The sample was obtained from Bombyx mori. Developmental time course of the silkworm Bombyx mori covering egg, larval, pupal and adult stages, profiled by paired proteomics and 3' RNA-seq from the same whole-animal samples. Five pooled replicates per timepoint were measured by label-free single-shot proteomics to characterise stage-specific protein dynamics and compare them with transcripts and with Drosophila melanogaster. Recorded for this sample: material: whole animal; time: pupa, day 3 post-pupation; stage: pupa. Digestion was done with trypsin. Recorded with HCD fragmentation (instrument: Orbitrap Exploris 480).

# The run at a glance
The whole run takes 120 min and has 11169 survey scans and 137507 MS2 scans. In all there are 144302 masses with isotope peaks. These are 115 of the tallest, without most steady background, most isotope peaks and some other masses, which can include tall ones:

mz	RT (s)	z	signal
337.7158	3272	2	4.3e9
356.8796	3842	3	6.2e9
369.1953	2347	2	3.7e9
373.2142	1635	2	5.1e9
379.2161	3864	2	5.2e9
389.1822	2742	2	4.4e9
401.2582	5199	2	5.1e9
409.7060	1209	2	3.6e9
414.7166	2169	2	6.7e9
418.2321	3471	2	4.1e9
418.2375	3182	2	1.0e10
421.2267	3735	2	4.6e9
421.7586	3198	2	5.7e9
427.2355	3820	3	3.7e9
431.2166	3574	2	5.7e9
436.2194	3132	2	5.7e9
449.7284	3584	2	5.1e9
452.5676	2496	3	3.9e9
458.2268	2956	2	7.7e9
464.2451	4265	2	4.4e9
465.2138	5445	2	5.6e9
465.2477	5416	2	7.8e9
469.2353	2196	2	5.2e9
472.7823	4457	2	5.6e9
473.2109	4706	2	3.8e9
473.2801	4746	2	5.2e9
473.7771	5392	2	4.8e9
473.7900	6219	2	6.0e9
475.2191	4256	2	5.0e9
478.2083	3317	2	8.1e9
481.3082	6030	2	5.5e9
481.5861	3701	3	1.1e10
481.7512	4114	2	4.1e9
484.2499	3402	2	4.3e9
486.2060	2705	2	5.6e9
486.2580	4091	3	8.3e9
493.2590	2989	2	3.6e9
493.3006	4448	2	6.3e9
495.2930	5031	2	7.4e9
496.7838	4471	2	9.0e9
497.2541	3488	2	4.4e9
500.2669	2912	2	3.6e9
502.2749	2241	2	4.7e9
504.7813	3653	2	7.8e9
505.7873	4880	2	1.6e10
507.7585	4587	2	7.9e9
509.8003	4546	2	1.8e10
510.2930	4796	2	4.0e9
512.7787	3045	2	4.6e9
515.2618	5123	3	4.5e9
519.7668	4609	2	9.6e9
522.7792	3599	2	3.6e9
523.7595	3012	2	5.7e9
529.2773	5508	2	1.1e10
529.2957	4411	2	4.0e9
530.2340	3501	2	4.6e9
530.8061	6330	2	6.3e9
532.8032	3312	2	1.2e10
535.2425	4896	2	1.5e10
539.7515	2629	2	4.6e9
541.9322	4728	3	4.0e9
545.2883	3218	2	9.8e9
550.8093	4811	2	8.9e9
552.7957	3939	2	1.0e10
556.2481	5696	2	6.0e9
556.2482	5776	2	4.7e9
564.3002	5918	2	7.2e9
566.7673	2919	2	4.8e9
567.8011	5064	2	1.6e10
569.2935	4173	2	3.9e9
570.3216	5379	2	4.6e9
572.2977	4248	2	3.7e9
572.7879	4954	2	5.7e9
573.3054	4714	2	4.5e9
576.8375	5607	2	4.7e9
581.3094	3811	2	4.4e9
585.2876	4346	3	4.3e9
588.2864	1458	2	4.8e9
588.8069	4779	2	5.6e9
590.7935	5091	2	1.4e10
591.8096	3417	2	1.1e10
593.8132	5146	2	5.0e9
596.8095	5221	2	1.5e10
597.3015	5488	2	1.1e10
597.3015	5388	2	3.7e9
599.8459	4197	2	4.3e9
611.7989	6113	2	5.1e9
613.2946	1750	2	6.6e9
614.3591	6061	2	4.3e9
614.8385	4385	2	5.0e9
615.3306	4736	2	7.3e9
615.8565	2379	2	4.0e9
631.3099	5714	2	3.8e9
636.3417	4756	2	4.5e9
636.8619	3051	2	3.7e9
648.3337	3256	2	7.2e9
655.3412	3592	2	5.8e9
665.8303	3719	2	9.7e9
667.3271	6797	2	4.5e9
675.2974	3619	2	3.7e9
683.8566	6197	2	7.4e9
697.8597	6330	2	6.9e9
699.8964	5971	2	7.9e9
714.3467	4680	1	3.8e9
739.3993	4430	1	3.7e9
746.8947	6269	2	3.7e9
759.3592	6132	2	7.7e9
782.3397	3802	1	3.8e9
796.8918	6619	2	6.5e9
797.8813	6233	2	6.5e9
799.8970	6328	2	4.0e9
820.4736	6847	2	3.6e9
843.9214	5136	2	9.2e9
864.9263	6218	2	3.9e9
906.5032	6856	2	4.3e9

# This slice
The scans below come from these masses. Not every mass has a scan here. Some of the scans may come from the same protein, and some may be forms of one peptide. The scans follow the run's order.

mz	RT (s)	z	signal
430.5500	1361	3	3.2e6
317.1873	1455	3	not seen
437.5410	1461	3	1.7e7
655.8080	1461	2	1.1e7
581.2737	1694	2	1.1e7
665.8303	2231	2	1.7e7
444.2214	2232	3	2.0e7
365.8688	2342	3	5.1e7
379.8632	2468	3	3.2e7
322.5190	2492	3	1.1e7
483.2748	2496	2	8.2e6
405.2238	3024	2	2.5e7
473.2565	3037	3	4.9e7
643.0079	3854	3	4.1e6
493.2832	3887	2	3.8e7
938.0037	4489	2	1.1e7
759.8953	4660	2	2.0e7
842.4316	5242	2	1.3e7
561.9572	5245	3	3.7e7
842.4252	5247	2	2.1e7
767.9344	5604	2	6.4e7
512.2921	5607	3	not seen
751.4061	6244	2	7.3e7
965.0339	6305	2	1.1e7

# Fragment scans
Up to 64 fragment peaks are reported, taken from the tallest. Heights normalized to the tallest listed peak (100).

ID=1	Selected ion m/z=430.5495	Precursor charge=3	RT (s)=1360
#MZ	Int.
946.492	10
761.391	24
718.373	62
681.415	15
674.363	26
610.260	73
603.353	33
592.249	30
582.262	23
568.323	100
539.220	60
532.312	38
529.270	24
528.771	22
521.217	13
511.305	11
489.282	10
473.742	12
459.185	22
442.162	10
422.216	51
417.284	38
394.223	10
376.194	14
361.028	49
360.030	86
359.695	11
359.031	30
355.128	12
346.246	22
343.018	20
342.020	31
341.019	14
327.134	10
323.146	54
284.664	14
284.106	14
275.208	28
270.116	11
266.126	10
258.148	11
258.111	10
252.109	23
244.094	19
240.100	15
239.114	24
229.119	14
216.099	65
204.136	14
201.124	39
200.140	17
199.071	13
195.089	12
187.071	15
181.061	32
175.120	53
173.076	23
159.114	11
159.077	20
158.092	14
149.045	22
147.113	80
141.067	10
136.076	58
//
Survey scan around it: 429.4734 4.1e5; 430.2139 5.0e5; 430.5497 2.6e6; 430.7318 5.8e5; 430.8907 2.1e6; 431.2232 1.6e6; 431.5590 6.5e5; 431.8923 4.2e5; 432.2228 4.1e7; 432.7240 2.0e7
Peptide: SQQDIDADAAKK, 99%
Source protein: MICOS complex subunit MIC60 (A0A8R2M9R1)
Interpreted peaks:
- 147.11: y1
- 199.07: b2-NH3
- 216.10: b2
- 258.11: ADA internal
- 258.15: y5-NH3²⁺
- 275.21: y2
- 327.13: b3-NH3
- 346.25: y3
- 359.70: y7²⁺
- 417.28: y4
- 442.16: b4-NH3
- 459.19: b4
- 473.74: y9²⁺
- 528.77: y10-H2O²⁺
- 529.27: y10-NH3²⁺
- 532.31: y5
- 603.35: y6
- 718.37: y7
- 946.49: y9

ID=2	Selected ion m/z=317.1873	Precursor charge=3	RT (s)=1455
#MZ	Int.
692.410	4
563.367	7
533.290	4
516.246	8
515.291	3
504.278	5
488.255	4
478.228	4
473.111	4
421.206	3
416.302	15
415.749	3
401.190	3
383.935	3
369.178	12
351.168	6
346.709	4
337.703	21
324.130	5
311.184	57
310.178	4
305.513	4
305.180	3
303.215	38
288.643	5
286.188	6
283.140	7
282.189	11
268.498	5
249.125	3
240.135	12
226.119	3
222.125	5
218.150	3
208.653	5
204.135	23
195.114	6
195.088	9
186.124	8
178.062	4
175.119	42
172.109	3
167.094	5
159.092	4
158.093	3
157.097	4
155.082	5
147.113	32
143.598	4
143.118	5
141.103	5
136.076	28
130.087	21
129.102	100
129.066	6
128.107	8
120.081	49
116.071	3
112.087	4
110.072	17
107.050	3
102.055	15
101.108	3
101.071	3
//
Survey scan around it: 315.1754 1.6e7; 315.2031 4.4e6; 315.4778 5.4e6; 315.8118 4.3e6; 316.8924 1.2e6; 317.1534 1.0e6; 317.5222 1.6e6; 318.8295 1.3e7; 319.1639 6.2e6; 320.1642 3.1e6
Peptide: EKEFLKR, 99%
Source protein: MICOS complex subunit MIC60 (A0A8R2M9R1)
Interpreted peaks:
- 101.11: K immonium
- 102.06: a1
- 112.09: R-NH3 immonium
- 120.08: F immonium
- 143.60: y2-NH3²⁺
- 158.09: y1-NH3
- 175.12: y1
- 208.65: y3²⁺
- 240.14: b2-H2O
- 282.19: y4²⁺
- 286.19: y2-NH3
- 303.22: y2
- 311.18: parent-H2O³⁺
- 337.70: y5-H2O²⁺
- 346.71: y5²⁺
- 369.18: b3-H2O
- 416.30: y3
- 516.25: b4-H2O
- 563.37: y4
- 692.41: y5

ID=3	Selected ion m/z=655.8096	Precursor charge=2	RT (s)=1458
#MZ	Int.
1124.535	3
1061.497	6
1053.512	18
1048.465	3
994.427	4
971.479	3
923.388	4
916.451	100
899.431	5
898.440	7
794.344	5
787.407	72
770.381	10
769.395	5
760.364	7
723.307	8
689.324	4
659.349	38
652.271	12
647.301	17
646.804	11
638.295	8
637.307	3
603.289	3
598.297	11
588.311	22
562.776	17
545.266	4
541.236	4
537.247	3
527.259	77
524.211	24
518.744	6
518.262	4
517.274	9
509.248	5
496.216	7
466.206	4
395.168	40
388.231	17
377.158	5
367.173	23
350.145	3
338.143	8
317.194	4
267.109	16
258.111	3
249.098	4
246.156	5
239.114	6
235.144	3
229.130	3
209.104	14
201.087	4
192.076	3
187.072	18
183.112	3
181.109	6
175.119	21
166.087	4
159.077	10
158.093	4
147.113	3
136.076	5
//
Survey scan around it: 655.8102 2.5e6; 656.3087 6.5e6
Peptide: DAAHEQAAEAAAR, 99%
Source protein: MICOS complex subunit MIC60 (A0A8R2M9R1)
Interpreted peaks:
- 158.09: y1-NH3
- 159.08: a2
- 175.12: y1
- 181.11: AH-CO internal
- 187.07: b2
- 201.09: AE internal
- 209.10: AH internal
- 229.13: y2-NH3
- 239.11: HE-CO internal
- 246.16: y2
- 249.10: HE-H2O internal
- 258.11: b3
- 267.11: HE internal
- 317.19: y3
- 367.17: a4
- 377.16: b4-H2O
- 388.23: y4
- 395.17: b4
- 466.21: AHEQ internal
- 496.22: a5
- 517.27: y5
- 518.74: y10-NH3²⁺
- 524.21: b5
- 527.26: y10²⁺
- 562.78: y11²⁺
- 588.31: y6
- 598.30: y12²⁺
- 646.80: parent-H2O²⁺
- 647.30: parent-NH3²⁺
- 652.27: b6
- 659.35: y7
- 723.31: b7
- 769.40: y8-H2O
- 770.38: y8-NH3
- 787.41: y8
- 794.34: b8
- 898.44: y9-H2O
- 899.43: y9-NH3
- 916.45: y9
- 923.39: b9
- 994.43: b10
- 1053.51: y10

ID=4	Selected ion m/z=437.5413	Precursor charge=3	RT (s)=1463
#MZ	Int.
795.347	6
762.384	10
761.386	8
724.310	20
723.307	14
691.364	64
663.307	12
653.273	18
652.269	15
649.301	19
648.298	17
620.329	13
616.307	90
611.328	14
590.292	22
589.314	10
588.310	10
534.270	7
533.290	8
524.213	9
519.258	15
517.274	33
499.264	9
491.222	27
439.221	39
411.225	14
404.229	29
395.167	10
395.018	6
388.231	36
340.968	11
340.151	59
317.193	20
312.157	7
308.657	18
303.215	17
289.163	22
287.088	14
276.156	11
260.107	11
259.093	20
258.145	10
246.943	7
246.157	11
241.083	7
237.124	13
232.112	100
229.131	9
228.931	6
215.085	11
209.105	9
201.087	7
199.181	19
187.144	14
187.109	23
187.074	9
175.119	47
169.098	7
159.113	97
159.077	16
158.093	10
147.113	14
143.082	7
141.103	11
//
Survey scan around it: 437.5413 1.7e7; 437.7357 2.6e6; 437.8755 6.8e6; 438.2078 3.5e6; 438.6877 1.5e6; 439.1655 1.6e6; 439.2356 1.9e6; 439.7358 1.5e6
Same neutral mass as scan 3, in a different charge state and at about the same time. The peaks in common include that scan's b6, b7, y1, y2, y3, y4, y5 and y6.
Peptide: DAAHEQAAEAAAR, 99%
Source protein: MICOS complex subunit MIC60 (A0A8R2M9R1)
Interpreted peaks:
- 158.09: y1-NH3
- 159.08: a2
- 175.12: y1
- 187.07: b2
- 229.13: y2-NH3
- 246.16: y2
- 317.19: y3
- 388.23: y4
- 395.17: b4
- 499.26: y5-H2O
- 517.27: y5
- 524.21: b5
- 588.31: y6
- 652.27: b6
- 723.31: b7

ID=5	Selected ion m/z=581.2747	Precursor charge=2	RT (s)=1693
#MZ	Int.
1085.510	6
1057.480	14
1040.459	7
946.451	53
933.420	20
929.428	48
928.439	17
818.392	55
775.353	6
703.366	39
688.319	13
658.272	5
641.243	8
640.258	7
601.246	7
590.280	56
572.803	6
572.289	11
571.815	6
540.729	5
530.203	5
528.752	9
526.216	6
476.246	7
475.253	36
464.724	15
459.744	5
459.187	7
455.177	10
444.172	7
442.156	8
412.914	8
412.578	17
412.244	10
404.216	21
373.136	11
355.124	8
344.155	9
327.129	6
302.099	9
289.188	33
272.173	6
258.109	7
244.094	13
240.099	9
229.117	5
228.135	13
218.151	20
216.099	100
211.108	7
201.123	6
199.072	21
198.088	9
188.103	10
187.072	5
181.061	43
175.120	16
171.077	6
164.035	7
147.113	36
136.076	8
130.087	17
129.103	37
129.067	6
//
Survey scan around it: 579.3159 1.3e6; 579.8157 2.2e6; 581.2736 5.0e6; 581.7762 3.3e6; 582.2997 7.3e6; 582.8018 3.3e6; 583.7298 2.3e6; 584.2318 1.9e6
Compared with scan 1, this peptide measures about 128.09 Da lighter. The peaks in common include that scan's b2, b4 and y1. Moved by the same mass: that scan's y3 to 218.15 (y2 here), y4 to 289.19 (y3 here), y5 to 404.22 (y4 here), y6 to 475.25 (y5 here), y7 to 590.28 (y6 here).
Peptide: SQQDIDADAAK, 99%
Source protein: MICOS complex subunit MIC60 (A0A8R2M9R1)
Interpreted peaks:
- 129.10: y1-H2O
- 130.09: y1-NH3
- 147.11: y1
- 187.07: DA internal
- 188.10: a2
- 198.09: b2-H2O
- 199.07: b2-NH3
- 201.12: y2-NH3
- 216.10: b2
- 218.15: y2
- 244.09: QD internal
- 258.11: ADA internal
- 289.19: y3
- 302.10: DAD internal
- 327.13: b3-NH3
- 344.16: b3
- 373.14: DADA internal
- 404.22: y4
- 442.16: b4-NH3
- 459.19: b4
- 464.72: y9-H2O²⁺
- 475.25: y5
- 528.75: y10-H2O²⁺
- 590.28: y6
- 703.37: y7
- 818.39: y8
- 928.44: y9-H2O
- 929.43: y9-NH3
- 946.45: y9
- 1057.48: y10-NH3

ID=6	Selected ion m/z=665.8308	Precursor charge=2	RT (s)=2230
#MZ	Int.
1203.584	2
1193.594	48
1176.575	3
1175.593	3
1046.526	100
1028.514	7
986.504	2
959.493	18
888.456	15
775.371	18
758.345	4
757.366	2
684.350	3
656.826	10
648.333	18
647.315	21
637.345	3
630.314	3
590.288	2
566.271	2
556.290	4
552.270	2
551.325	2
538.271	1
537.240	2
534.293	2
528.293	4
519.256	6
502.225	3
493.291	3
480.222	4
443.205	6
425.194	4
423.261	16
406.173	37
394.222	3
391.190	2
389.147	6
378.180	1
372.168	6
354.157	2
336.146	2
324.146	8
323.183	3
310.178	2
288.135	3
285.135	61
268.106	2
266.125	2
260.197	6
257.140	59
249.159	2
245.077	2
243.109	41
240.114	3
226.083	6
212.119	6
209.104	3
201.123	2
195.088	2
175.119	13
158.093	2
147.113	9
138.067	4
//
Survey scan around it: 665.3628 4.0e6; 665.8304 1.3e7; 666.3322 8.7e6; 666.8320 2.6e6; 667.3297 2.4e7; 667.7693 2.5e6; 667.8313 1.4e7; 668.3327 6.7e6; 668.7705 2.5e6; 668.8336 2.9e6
Peptide: HFSALQGAQSER, 99%
Source protein: MICOS complex subunit MIC60 (A0A8R2M9R1)
Interpreted peaks:
- 158.09: y1-NH3
- 175.12: y1
- 257.14: a2
- 285.14: b2
- 354.16: b3-H2O
- 372.17: b3
- 391.19: y3
- 425.19: b4-H2O
- 443.21: b4
- 502.23: y4-NH3
- 519.26: y4
- 528.29: a5
- 556.29: b5
- 590.29: y5
- 647.32: y6
- 656.83: parent-H2O²⁺
- 684.35: b6
- 757.37: y7-H2O
- 758.35: y7-NH3
- 775.37: y7
- 888.46: y8
- 959.49: y9
- 1028.51: y10-H2O
- 1046.53: y10
- 1175.59: y11-H2O
- 1176.58: y11-NH3
- 1193.59: y11

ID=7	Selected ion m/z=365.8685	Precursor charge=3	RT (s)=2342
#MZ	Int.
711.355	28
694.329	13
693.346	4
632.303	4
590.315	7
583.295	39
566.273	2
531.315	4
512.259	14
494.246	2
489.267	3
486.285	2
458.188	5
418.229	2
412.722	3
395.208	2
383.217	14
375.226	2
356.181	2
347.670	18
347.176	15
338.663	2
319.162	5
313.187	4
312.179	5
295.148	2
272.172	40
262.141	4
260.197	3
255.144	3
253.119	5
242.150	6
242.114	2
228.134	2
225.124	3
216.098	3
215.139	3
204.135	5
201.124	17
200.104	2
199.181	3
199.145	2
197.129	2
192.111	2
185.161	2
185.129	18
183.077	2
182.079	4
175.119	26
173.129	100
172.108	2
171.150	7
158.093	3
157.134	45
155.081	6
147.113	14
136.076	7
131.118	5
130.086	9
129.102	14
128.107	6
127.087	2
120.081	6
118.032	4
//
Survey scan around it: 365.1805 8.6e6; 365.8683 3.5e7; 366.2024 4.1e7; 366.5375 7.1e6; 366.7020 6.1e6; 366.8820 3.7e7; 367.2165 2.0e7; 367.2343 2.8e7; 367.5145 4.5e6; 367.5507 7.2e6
Peptide: SLALQAEAHR, 99%
Source protein: MICOS complex subunit MIC60 (A0A8R2M9R1)
Interpreted peaks:
- 157.13: LA-CO internal
- 158.09: y1-NH3
- 172.11: QA-CO internal
- 173.13: a2
- 175.12: y1
- 185.13: LA internal
- 192.11: y3²⁺
- 200.10: QA internal
- 201.12: b2
- 242.15: LQ internal
- 295.15: y2-NH3
- 312.18: y2
- 313.19: ALQ internal
- 347.18: y6-H2O²⁺
- 347.67: y6-NH3²⁺
- 356.18: y6²⁺
- 383.22: y3
- 412.72: y7²⁺
- 494.25: y4-H2O
- 512.26: y4
- 566.27: y5-NH3
- 583.30: y5
- 693.35: y6-H2O
- 694.33: y6-NH3
- 711.36: y6

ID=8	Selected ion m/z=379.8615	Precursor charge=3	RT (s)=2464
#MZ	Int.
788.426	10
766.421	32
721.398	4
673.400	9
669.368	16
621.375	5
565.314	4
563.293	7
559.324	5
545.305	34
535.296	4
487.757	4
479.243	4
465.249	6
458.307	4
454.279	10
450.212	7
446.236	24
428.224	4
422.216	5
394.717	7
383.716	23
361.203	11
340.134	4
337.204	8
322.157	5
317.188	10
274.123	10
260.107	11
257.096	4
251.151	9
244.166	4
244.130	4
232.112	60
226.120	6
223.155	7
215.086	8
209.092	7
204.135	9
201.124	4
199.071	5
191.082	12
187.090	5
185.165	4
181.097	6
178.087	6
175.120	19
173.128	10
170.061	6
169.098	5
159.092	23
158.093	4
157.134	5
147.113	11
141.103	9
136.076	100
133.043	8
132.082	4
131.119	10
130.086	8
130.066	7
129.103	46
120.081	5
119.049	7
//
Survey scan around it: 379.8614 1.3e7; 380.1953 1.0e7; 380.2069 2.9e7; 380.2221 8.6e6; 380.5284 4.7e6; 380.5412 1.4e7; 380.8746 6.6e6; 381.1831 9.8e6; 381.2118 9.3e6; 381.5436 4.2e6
Peptide: YWDKVEAAR, 99%
Source protein: MICOS complex subunit MIC60 (A0A8R2M9R1)
Interpreted peaks:
- 136.08: Y immonium
- 158.09: y1-NH3
- 159.09: W immonium
- 175.12: y1
- 322.16: a2
- 337.20: y6²⁺
- 394.72: y7²⁺
- 428.22: y4-H2O
- 446.24: y4
- 479.24: y8-NH3²⁺
- 487.76: y8²⁺
- 545.31: y5
- 673.40: y6
- 788.43: y7

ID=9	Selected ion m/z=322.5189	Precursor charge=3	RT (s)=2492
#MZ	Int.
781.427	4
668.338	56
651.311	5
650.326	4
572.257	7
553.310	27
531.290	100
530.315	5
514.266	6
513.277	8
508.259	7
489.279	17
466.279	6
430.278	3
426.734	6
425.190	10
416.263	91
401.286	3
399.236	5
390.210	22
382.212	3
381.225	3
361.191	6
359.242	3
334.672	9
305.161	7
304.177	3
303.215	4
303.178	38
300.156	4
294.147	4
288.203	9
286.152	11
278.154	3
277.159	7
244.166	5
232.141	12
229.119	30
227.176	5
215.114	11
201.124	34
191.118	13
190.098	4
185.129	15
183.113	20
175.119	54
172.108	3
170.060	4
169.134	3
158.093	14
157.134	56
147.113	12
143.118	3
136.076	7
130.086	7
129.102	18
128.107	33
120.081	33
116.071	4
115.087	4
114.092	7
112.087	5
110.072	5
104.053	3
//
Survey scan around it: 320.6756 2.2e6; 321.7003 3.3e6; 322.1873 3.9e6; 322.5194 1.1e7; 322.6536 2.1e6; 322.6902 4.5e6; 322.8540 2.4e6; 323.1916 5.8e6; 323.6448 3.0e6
Peptide: LALDSYKR, 99%
Source protein: MICOS complex subunit MIC60 (A0A8R2M9R1)
Interpreted peaks:
- 112.09: R-NH3 immonium
- 136.08: Y immonium
- 157.13: a2
- 158.09: y1-NH3
- 175.12: y1
- 185.13: b2
- 277.16: y4²⁺
- 300.16: ALD internal
- 303.22: y2
- 334.67: y5²⁺
- 382.21: y6-H2O²⁺
- 426.73: y7²⁺
- 466.28: y3
- 553.31: y4
- 650.33: y5-H2O
- 651.31: y5-NH3
- 668.34: y5
- 781.43: y6

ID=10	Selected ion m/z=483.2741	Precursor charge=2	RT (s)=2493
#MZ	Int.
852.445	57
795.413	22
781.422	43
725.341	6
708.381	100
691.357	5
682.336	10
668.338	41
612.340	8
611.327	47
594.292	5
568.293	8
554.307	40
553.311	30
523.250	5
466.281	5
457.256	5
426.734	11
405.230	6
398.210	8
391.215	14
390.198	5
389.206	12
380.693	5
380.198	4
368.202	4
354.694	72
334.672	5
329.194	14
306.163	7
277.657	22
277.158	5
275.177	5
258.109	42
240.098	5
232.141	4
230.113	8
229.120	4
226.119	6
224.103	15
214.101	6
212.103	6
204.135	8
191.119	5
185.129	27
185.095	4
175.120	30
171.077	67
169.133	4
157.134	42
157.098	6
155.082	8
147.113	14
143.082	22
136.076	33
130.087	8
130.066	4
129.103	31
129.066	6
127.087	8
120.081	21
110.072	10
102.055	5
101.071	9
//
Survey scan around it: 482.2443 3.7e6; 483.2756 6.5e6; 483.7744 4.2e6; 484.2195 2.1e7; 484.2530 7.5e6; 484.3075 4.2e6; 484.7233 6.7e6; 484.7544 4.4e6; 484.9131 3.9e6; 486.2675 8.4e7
The same neutral mass as scan 9, in a different charge state and at about the same time. Shared peaks include that scan's y1, y3, y4, y4²⁺, y5, y5²⁺, y6 and y7²⁺.
Peptide: LALDSYKR, 99%
Source protein: MICOS complex subunit MIC60 (A0A8R2M9R1)
Interpreted peaks:
- 136.08: Y immonium
- 157.13: a2
- 175.12: y1
- 185.13: b2
- 277.16: y4²⁺
- 334.67: y5²⁺
- 391.22: y6²⁺
- 426.73: y7²⁺
- 466.28: y3
- 553.31: y4
- 668.34: y5
- 781.42: y6

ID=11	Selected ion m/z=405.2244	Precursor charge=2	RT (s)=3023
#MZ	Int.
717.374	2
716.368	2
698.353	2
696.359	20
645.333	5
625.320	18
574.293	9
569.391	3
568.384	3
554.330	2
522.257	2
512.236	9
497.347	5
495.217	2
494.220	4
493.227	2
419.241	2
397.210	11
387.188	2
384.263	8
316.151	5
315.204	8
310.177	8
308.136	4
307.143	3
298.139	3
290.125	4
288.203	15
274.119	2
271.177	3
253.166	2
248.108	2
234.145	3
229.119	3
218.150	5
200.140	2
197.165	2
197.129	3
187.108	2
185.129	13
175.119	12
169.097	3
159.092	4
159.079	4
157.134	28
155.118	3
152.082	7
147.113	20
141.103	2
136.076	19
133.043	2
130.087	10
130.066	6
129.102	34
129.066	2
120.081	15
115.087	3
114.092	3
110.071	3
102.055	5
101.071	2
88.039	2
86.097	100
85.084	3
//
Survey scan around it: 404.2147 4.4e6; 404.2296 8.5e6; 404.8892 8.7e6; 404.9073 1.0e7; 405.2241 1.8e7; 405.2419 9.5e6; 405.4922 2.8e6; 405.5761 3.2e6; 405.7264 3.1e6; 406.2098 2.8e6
Relative to scan 10, the neutral mass is about 156.10 Da lighter. Shared peaks include scan 10's b2. Moved by the same mass: that scan's y3 to 310.18 (y2 here), y4 to 397.21 (y3 here), y5 to 512.24 (y4 here), y6 to 625.32 (y5 here).
Peptide: LALDSYK, 99%
Source protein: MICOS complex subunit MIC60 (A0A8R2M9R1)
Interpreted peaks:
- 86.10: L/I immonium
- 88.04: D immonium
- 129.10: y1-H2O
- 130.09: y1-NH3
- 136.08: Y immonium
- 147.11: y1
- 157.13: a2
- 185.13: b2
- 229.12: LD internal
- 248.11: y4-NH3²⁺
- 298.14: LDS-H2O internal
- 310.18: y2
- 316.15: LDS internal
- 387.19: ALDS internal
- 397.21: y3
- 494.22: y4-H2O
- 512.24: y4
- 625.32: y5
- 696.36: y6
Probably co-isolated: KAALLAAGNDLR/3 at m/z 404.91, with y1 175.12, b2 200.14, b3 271.18, y2 288.20, b4 384.26, b5 497.35, b6 568.38, y5 574.29, y6 645.33, y7 716.37

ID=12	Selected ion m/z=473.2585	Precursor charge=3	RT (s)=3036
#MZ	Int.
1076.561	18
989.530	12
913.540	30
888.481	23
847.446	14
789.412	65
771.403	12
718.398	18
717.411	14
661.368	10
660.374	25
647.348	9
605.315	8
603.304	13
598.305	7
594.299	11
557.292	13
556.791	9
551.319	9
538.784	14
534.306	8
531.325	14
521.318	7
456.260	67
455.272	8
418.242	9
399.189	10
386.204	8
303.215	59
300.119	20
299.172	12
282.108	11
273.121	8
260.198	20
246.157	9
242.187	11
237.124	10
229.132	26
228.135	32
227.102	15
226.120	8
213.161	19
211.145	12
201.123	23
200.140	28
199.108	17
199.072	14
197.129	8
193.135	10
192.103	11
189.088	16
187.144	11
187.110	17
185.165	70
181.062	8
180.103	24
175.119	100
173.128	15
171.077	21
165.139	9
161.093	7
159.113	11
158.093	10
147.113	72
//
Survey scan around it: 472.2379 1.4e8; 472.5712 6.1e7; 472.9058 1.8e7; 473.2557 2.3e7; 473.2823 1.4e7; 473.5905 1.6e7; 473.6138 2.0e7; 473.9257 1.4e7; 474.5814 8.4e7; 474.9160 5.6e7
Peptide: IVESTVEELDKR, 99%
Source protein: MICOS complex subunit MIC60 (A0A8R2M9R1)
Interpreted peaks:
- 158.09: y1-NH3
- 175.12: y1
- 185.17: a2
- 213.16: b2
- 303.22: y2
- 386.20: y6-H2O²⁺
- 418.24: y3
- 531.33: y4
- 538.78: y9²⁺
- 594.30: y10-H2O²⁺
- 603.30: y10²⁺
- 660.37: y5
- 771.40: y6-H2O
- 789.41: y6
- 888.48: y7
- 989.53: y8
- 1076.56: y9

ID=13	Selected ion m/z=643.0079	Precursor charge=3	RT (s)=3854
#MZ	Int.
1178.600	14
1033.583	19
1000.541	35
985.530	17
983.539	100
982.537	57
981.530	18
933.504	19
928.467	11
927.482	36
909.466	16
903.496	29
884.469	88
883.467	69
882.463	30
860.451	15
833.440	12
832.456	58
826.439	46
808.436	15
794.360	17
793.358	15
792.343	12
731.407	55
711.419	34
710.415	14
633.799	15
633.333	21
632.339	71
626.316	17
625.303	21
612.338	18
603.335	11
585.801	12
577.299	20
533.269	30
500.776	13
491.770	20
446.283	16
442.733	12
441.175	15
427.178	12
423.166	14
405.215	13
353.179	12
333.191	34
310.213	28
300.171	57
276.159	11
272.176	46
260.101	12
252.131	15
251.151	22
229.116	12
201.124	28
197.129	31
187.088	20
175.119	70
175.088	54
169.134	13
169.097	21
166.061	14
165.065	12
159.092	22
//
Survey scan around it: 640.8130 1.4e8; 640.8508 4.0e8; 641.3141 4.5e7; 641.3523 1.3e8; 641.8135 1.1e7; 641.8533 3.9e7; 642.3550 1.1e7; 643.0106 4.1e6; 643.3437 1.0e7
Peptide: KLGTPDVDTPATVVQTER, 99%
Source protein: MICOS complex subunit MIC60 (A0A8R2M9R1)
Interpreted peaks:
- 175.12: y1
- 405.22: y3
- 491.77: y9-H2O²⁺
- 500.78: y9²⁺
- 533.27: y4
- 612.34: b6
- 632.34: y5
- 731.41: y6
- 826.44: b8
- 832.46: y7
- 903.50: y8
- 909.47: b9-H2O
- 927.48: b9
- 982.54: y9-H2O
- 1000.54: y9
- 1178.60: b12-H2O

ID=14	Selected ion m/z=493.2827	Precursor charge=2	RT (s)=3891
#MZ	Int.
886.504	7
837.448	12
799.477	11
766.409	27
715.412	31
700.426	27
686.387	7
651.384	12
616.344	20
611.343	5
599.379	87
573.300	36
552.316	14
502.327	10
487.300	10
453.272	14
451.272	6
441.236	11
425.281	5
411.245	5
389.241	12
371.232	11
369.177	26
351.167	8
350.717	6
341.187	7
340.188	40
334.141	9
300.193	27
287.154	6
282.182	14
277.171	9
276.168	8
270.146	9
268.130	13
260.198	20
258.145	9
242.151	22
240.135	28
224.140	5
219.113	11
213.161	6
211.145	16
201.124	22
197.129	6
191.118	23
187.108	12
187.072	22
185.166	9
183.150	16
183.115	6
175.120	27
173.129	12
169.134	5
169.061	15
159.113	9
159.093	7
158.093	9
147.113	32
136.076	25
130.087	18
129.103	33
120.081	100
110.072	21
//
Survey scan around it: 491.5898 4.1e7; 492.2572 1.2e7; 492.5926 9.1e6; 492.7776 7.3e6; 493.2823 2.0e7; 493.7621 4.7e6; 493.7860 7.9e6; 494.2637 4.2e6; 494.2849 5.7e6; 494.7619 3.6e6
Peptide: EGVTPLEIK, 99%
Source protein: MICOS complex subunit MIC60 (A0A8R2M9R1)
Interpreted peaks:
- 129.10: y1-H2O
- 130.09: y1-NH3
- 147.11: y1
- 169.06: b2-H2O
- 187.07: b2
- 258.15: a3
- 260.20: y2
- 268.13: b3-H2O
- 300.19: y5²⁺
- 340.19: PLE internal
- 350.72: y6²⁺
- 369.18: b4-H2O
- 371.23: y3-H2O
- 389.24: y3
- 441.24: TPLE internal
- 453.27: PLEI internal
- 502.33: y4
- 599.38: y5
- 700.43: y6

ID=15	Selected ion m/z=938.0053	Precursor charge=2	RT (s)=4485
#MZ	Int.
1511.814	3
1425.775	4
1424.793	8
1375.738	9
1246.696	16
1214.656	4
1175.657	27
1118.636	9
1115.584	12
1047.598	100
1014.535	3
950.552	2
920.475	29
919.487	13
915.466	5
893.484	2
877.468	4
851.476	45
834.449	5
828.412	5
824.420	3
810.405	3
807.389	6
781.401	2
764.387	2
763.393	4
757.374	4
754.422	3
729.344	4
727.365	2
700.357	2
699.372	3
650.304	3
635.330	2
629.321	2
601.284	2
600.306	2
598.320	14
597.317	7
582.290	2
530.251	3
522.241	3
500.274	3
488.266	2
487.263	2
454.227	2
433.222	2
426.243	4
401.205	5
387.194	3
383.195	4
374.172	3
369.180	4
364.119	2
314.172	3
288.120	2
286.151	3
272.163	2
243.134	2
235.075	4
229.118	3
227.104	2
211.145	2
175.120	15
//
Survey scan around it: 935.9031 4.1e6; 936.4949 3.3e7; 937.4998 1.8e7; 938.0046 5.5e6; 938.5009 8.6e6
Peptide: VESALEAGAPVPPPAAAATR, 99%
Source protein: MICOS complex subunit MIC60 (A0A8R2M9R1)
Interpreted peaks:
- 175.12: y1
- 229.12: b2
- 243.13: LE internal
- 272.16: SAL internal
- 288.12: ESA internal
- 314.17: ALE internal
- 369.18: b4-H2O
- 401.21: ESAL internal
- 500.27: b5
- 629.32: b6
- 700.36: b7
- 754.42: y8
- 757.37: b8
- 810.41: b9-H2O
- 828.41: b9
- 834.45: y9-NH3
- 851.48: y9
- 950.55: y10
- 1047.60: y11
- 1118.64: y12
- 1175.66: y13
- 1246.70: y14
- 1375.74: y15
Probably co-isolated: M(ox)SESPLVTVEQGQLQGR/2 at m/z 937.97, with b2 235.08, b3 364.12, y8 915.47, y9 1014.54, y10 1115.58, y11 1214.66, y13 1424.79, y14 1511.81

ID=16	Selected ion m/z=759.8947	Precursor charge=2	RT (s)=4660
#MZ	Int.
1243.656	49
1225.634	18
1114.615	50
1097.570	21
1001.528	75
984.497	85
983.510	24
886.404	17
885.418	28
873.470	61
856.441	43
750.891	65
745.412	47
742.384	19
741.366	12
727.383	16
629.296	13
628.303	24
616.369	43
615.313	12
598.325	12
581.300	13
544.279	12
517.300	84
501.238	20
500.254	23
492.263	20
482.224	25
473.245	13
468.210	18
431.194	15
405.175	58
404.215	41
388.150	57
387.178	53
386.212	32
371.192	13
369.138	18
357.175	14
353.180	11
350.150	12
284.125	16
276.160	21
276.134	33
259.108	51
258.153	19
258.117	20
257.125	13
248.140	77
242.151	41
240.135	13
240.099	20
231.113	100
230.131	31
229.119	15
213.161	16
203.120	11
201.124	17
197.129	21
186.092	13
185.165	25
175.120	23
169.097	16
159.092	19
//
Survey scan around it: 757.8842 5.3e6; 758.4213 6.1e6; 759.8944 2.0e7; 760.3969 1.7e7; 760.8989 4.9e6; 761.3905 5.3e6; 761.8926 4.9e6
Peptide: QFEIQQEVLQEK, 99%
Source protein: MICOS complex subunit MIC60 (A0A8R2M9R1)
Interpreted peaks:
- 185.17: VL-CO internal
- 201.12: EV-CO internal
- 213.16: VL internal
- 229.12: EV internal
- 242.15: IQ internal
- 248.14: a2
- 257.13: QQ internal
- 259.11: b2-NH3
- 276.13: b2
- 353.18: EIQ-H2O internal
- 357.18: QEV internal
- 371.19: EIQ internal
- 388.15: b3-NH3
- 404.22: y3
- 405.18: b3
- 492.26: y8-H2O²⁺
- 500.25: b4-H2O
- 501.24: b4-NH3
- 517.30: y4
- 616.37: y5
- 629.30: b5-NH3
- 745.41: y6
- 750.89: parent-H2O²⁺
- 856.44: y7-NH3
- 873.47: y7
- 885.42: b7-H2O
- 886.40: b7-NH3
- 983.51: y8-H2O
- 1001.53: y8
- 1097.57: b9-H2O
- 1114.62: y9
- 1225.63: b10-H2O

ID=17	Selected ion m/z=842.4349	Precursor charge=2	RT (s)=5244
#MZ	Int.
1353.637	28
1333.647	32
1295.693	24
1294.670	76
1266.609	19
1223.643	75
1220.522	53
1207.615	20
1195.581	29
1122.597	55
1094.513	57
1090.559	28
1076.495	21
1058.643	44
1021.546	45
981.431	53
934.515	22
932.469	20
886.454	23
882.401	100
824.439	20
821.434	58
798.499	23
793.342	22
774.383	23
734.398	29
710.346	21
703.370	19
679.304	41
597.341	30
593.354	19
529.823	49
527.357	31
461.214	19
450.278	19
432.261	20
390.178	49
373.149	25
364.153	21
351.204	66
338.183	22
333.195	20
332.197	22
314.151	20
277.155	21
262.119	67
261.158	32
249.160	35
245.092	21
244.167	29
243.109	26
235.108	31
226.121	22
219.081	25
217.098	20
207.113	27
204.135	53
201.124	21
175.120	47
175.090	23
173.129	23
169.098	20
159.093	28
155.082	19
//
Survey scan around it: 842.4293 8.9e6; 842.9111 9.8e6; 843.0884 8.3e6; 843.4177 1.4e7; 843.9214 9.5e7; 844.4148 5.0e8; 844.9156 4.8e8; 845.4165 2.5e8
Peptide: FNQATTSISHFVFGK, 90%
Source protein: MICOS complex subunit MIC60 (A0A8R2M9R1)
Interpreted peaks:
- 204.14: y2
- 245.09: b2-NH3
- 262.12: b2
- 333.20: y3-H2O
- 338.18: ISH internal
- 351.20: y3
- 373.15: b3-NH3
- 390.18: b3
- 432.26: y4-H2O
- 450.28: y4
- 461.21: b4
- 597.34: y5
- 734.40: y6
- 821.43: y7
- 934.52: y8
- 1021.55: y9
- 1122.60: y10
- 1223.64: y11
- 1294.67: y12
- 1333.65: b12

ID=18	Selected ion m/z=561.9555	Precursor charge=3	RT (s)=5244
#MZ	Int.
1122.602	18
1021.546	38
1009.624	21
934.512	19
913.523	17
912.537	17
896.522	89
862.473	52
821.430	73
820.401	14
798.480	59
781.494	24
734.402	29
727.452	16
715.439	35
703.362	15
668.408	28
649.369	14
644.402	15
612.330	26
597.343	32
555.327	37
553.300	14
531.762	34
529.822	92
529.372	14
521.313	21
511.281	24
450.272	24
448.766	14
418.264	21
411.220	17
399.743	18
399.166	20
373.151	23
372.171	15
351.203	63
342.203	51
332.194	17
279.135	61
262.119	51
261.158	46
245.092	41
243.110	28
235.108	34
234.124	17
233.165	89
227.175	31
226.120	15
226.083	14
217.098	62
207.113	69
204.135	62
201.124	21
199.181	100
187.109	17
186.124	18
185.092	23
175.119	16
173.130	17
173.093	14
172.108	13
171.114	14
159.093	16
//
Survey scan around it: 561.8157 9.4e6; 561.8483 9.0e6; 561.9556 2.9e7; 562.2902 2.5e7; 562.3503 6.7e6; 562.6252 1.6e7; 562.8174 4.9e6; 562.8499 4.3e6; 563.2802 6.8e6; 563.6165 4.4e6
Same neutral mass as scan 17, at another charge and at about the same time. The peaks in common include that scan's y3, y4, y5, y6, y7, y8, y9 and y10.
Peptide: FNQATTSISHFVFGK, 99%
Source protein: MICOS complex subunit MIC60 (A0A8R2M9R1)
Interpreted peaks:
- 186.12: y2-H2O
- 187.11: y2-NH3
- 204.14: y2
- 234.12: a2
- 245.09: b2-NH3
- 262.12: b2
- 351.20: y3
- 372.17: b3-H2O
- 373.15: b3-NH3
- 411.22: y7²⁺
- 450.27: y4
- 511.28: y9²⁺
- 597.34: y5
- 612.33: y11²⁺
- 703.36: y13-NH3²⁺
- 734.40: y6
- 821.43: y7
- 934.51: y8
- 1021.55: y9
- 1122.60: y10
Probably co-isolated: LLDIIHGLTK/2 at m/z 561.85, with b2 227.18, b3 342.20, y4 418.26, y5 555.33, y6 668.41, y7 781.49, y8 896.52

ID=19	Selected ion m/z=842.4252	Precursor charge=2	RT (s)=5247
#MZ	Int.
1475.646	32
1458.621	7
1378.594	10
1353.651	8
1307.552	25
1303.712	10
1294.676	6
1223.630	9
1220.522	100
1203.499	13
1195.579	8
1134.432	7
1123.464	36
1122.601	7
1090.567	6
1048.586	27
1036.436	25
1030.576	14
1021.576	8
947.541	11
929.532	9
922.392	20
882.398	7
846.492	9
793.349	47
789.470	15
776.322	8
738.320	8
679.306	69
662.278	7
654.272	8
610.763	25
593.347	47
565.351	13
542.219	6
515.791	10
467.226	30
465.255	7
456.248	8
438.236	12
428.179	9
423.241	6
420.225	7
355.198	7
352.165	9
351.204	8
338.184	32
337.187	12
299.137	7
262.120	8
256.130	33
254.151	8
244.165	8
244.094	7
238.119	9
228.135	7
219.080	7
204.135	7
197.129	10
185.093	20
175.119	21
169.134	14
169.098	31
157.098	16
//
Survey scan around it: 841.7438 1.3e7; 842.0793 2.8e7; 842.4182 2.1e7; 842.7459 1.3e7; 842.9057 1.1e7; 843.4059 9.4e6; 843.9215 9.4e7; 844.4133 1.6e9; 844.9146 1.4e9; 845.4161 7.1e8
The same neutral mass as scan 18, at another charge and at about the same time. Shared peaks include scan 18's b2, y2, y3 and y10.
Peptide: FNQATTSISHFVFGK, 90%
Source protein: MICOS complex subunit MIC60 (A0A8R2M9R1)
Interpreted peaks:
- 204.14: y2
- 262.12: b2
- 351.20: y3
- 1122.60: y10
- 1223.63: y11
- 1294.68: y12
Probably co-isolated: KFFGLPVGTTPASPSNENPDEYR/3 at m/z 841.75, with y1 175.12, y2 338.18, b3 423.24, y3 467.23, b5 593.35, y5 679.31, b7 789.47, y6 793.35, b8 846.49, y7 922.39, b9 947.54, y8 1036.44, b10 1048.59, y9 1123.46, y10 1220.52, b13 1303.71, y11 1307.55, y12 1378.59, y13 1475.65

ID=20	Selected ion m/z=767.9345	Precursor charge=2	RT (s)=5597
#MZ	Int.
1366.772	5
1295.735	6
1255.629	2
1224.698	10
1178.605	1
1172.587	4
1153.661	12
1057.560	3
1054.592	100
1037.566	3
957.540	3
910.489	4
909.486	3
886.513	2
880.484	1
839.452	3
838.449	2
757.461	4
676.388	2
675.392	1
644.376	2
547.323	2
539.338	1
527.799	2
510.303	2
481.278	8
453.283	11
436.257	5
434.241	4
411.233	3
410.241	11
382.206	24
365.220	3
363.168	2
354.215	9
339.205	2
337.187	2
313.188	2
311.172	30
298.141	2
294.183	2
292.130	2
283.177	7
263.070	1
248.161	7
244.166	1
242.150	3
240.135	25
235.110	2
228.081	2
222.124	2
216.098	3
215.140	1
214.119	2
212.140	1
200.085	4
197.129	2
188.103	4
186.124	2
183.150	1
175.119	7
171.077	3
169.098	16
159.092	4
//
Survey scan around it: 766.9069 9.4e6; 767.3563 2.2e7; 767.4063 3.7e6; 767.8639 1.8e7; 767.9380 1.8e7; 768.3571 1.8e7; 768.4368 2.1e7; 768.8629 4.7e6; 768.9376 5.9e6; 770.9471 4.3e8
Peptide: APAAAVPAELVQLER, 99%
Source protein: MICOS complex subunit MIC60 (A0A8R2M9R1)
Interpreted peaks:
- 169.10: b2
- 175.12: y1
- 197.13: VP internal
- 212.14: a3
- 214.12: AAA internal
- 222.12: b3-H2O
- 240.14: b3
- 242.15: QL internal
- 283.18: a4
- 298.14: PAE internal
- 311.17: b4
- 313.19: AAAV internal
- 339.21: AAVP internal
- 354.22: a5
- 382.21: b5
- 410.24: PAAAV internal
- 453.28: a6
- 481.28: b6
- 527.80: y9²⁺
- 644.38: y5
- 757.46: y6
- 957.54: y8
- 1037.57: y9-NH3
- 1054.59: y9
- 1153.66: y10
- 1224.70: y11
- 1295.74: y12
- 1366.77: y13
Probably co-isolated: NTM(ox)DFAYQLWTK/2 at m/z 767.36, with b2 216.10, y2 248.16, y3 434.24, y4 547.32, y6 838.45, y7 909.49

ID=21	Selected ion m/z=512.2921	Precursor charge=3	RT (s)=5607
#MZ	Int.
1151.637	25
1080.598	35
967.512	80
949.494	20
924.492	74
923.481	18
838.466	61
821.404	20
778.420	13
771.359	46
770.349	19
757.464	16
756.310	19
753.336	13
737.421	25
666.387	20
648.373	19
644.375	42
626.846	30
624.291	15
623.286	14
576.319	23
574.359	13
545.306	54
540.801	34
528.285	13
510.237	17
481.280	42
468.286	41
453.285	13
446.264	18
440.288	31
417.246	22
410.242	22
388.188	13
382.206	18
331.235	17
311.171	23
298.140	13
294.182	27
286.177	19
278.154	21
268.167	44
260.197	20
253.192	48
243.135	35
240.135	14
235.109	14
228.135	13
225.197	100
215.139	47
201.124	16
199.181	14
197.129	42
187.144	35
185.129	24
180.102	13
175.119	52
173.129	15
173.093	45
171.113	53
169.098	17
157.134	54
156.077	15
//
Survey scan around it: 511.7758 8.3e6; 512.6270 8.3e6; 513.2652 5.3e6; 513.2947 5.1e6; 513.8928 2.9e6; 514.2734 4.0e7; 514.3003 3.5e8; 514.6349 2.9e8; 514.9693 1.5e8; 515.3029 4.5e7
The same neutral mass as scan 20, at another charge and at about the same time. Shared peaks include scan 20's b2, b3, b4, b5, b6, y1, y5 and y6.
Peptide: APAAAVPAELVQLER, 99%
Source protein: MICOS complex subunit MIC60 (A0A8R2M9R1)
Interpreted peaks:
- 169.10: b2
- 175.12: y1
- 240.14: b3
- 311.17: b4
- 382.21: b5
- 417.25: y3
- 453.29: a6
- 481.28: b6
- 528.29: y4-NH3
- 545.31: y4
- 644.38: y5
- 648.37: y12²⁺
- 757.46: y6
- 778.42: b9

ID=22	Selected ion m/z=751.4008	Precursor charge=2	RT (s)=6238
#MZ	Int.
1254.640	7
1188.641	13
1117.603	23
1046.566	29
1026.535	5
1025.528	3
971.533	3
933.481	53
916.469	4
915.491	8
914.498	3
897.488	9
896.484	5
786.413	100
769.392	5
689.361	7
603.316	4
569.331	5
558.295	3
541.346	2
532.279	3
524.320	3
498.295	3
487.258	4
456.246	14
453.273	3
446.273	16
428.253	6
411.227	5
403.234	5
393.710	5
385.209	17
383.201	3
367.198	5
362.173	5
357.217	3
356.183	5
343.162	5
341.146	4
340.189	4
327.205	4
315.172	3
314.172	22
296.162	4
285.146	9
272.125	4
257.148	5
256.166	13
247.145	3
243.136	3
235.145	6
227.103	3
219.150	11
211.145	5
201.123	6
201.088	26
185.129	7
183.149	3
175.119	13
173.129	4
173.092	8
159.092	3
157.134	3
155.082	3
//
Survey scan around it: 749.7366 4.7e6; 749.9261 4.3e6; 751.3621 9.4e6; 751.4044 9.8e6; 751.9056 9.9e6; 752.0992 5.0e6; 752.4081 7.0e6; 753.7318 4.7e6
Peptide: AELAALFPGADLSAR, 90%
Source protein: MICOS complex subunit MIC60 (A0A8R2M9R1)
Interpreted peaks:
- 155.08: PG internal
- 157.13: LA-CO internal
- 173.09: a2
- 173.13: LS-CO internal
- 175.12: y1
- 185.13: LA internal
- 201.09: b2
- 201.12: LS internal
- 243.14: EL internal
- 256.17: LAA internal
- 296.16: b3-H2O
- 314.17: b3
- 341.15: PGAD internal
- 357.22: a4
- 367.20: b4-H2O
- 385.21: b4
- 393.71: y8²⁺
- 403.23: AALF internal
- 428.25: a5
- 446.27: y4
- 456.25: b5
- 569.33: b6
- 689.36: y7
- 769.39: y8-NH3
- 786.41: y8
- 933.48: y9
- 1046.57: y10
- 1117.60: y11
- 1188.64: y12

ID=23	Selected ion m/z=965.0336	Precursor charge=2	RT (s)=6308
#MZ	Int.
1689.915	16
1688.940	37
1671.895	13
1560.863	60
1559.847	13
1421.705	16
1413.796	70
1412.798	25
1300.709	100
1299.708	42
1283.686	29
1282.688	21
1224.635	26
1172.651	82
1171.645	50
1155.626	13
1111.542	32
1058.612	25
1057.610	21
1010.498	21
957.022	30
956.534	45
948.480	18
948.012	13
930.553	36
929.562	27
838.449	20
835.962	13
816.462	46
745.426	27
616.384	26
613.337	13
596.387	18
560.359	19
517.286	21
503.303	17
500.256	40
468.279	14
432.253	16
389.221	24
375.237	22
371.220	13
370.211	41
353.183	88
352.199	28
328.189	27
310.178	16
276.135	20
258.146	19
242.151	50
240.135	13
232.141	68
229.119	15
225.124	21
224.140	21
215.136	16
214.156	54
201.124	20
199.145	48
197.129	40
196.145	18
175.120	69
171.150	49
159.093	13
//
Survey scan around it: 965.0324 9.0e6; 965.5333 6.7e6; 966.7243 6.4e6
Peptide: QIQFLQNQLAELQTVR, 99%
Source protein: MICOS complex subunit MIC60 (A0A8R2M9R1)
Interpreted peaks:
- 175.12: y1
- 201.12: TV internal
- 214.16: a2
- 224.14: b2-H2O
- 225.12: b2-NH3
- 242.15: b2
- 276.14: QF internal
- 352.20: b3-H2O
- 353.18: b3-NH3
- 370.21: b3
- 375.24: y3
- 389.22: IQF internal
- 500.26: b4-NH3
- 503.30: y4
- 517.29: b4
- 613.34: b5-NH3
- 616.38: y5
- 745.43: y6
- 816.46: y7
- 835.96: y14-NH3²⁺
- 929.56: y8
- 956.53: parent-NH3²⁺
- 1057.61: y9
- 1058.61: y9 M+1
- 1171.65: y10
- 1282.69: y11-NH3
- 1283.69: y11-NH3 M+1
- 1299.71: y11
- 1412.80: y12
- 1559.85: y13

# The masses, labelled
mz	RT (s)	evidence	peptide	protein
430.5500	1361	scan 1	SQQDIDADAAKK	MICOS complex subunit MIC60 (A0A8R2M9R1)
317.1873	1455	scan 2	EKEFLKR	MICOS complex subunit MIC60 (A0A8R2M9R1)
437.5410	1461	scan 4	DAAHEQAAEAAAR	MICOS complex subunit MIC60 (A0A8R2M9R1)
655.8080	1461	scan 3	DAAHEQAAEAAAR	MICOS complex subunit MIC60 (A0A8R2M9R1)
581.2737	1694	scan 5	SQQDIDADAAK	MICOS complex subunit MIC60 (A0A8R2M9R1)
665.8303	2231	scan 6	HFSALQGAQSER	MICOS complex subunit MIC60 (A0A8R2M9R1)
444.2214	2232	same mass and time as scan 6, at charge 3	HFSALQGAQSER	MICOS complex subunit MIC60 (A0A8R2M9R1)
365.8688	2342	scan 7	SLALQAEAHR	MICOS complex subunit MIC60 (A0A8R2M9R1)
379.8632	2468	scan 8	YWDKVEAAR	MICOS complex subunit MIC60 (A0A8R2M9R1)
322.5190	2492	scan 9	LALDSYKR	MICOS complex subunit MIC60 (A0A8R2M9R1)
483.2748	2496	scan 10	LALDSYKR	MICOS complex subunit MIC60 (A0A8R2M9R1)
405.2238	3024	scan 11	LALDSYK	MICOS complex subunit MIC60 (A0A8R2M9R1)
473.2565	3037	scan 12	IVESTVEELDKR	MICOS complex subunit MIC60 (A0A8R2M9R1)
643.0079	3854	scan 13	KLGTPDVDTPATVVQTER	MICOS complex subunit MIC60 (A0A8R2M9R1)
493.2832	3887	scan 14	EGVTPLEIK	MICOS complex subunit MIC60 (A0A8R2M9R1)
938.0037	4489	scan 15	VESALEAGAPVPPPAAAATR	MICOS complex subunit MIC60 (A0A8R2M9R1)
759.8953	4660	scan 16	QFEIQQEVLQEK	MICOS complex subunit MIC60 (A0A8R2M9R1)
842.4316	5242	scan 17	FNQATTSISHFVFGK	MICOS complex subunit MIC60 (A0A8R2M9R1)
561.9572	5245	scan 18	FNQATTSISHFVFGK	MICOS complex subunit MIC60 (A0A8R2M9R1)
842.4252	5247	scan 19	FNQATTSISHFVFGK	MICOS complex subunit MIC60 (A0A8R2M9R1)
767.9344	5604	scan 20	APAAAVPAELVQLER	MICOS complex subunit MIC60 (A0A8R2M9R1)
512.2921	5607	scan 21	APAAAVPAELVQLER	MICOS complex subunit MIC60 (A0A8R2M9R1)
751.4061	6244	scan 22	AELAALFPGADLSAR	MICOS complex subunit MIC60 (A0A8R2M9R1)
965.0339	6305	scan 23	QIQFLQNQLAELQTVR	MICOS complex subunit MIC60 (A0A8R2M9R1)

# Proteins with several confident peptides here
- Scans 1, 2, 3, 4, 5, 6, 7, 8, 9, 10, 11, 12, 13, 14, 15, 16, 17, 18, 19, 20, 21, 22 and 23: 18 peptides of MICOS complex subunit MIC60 (A0A8R2M9R1). These scans cover residues 108-131, 134-145, 167-184, 190-204, 212-219, 234-270, 278-297, 327-335, 340-354, 371-386, 419-435 and 444-455 of its 701 residues.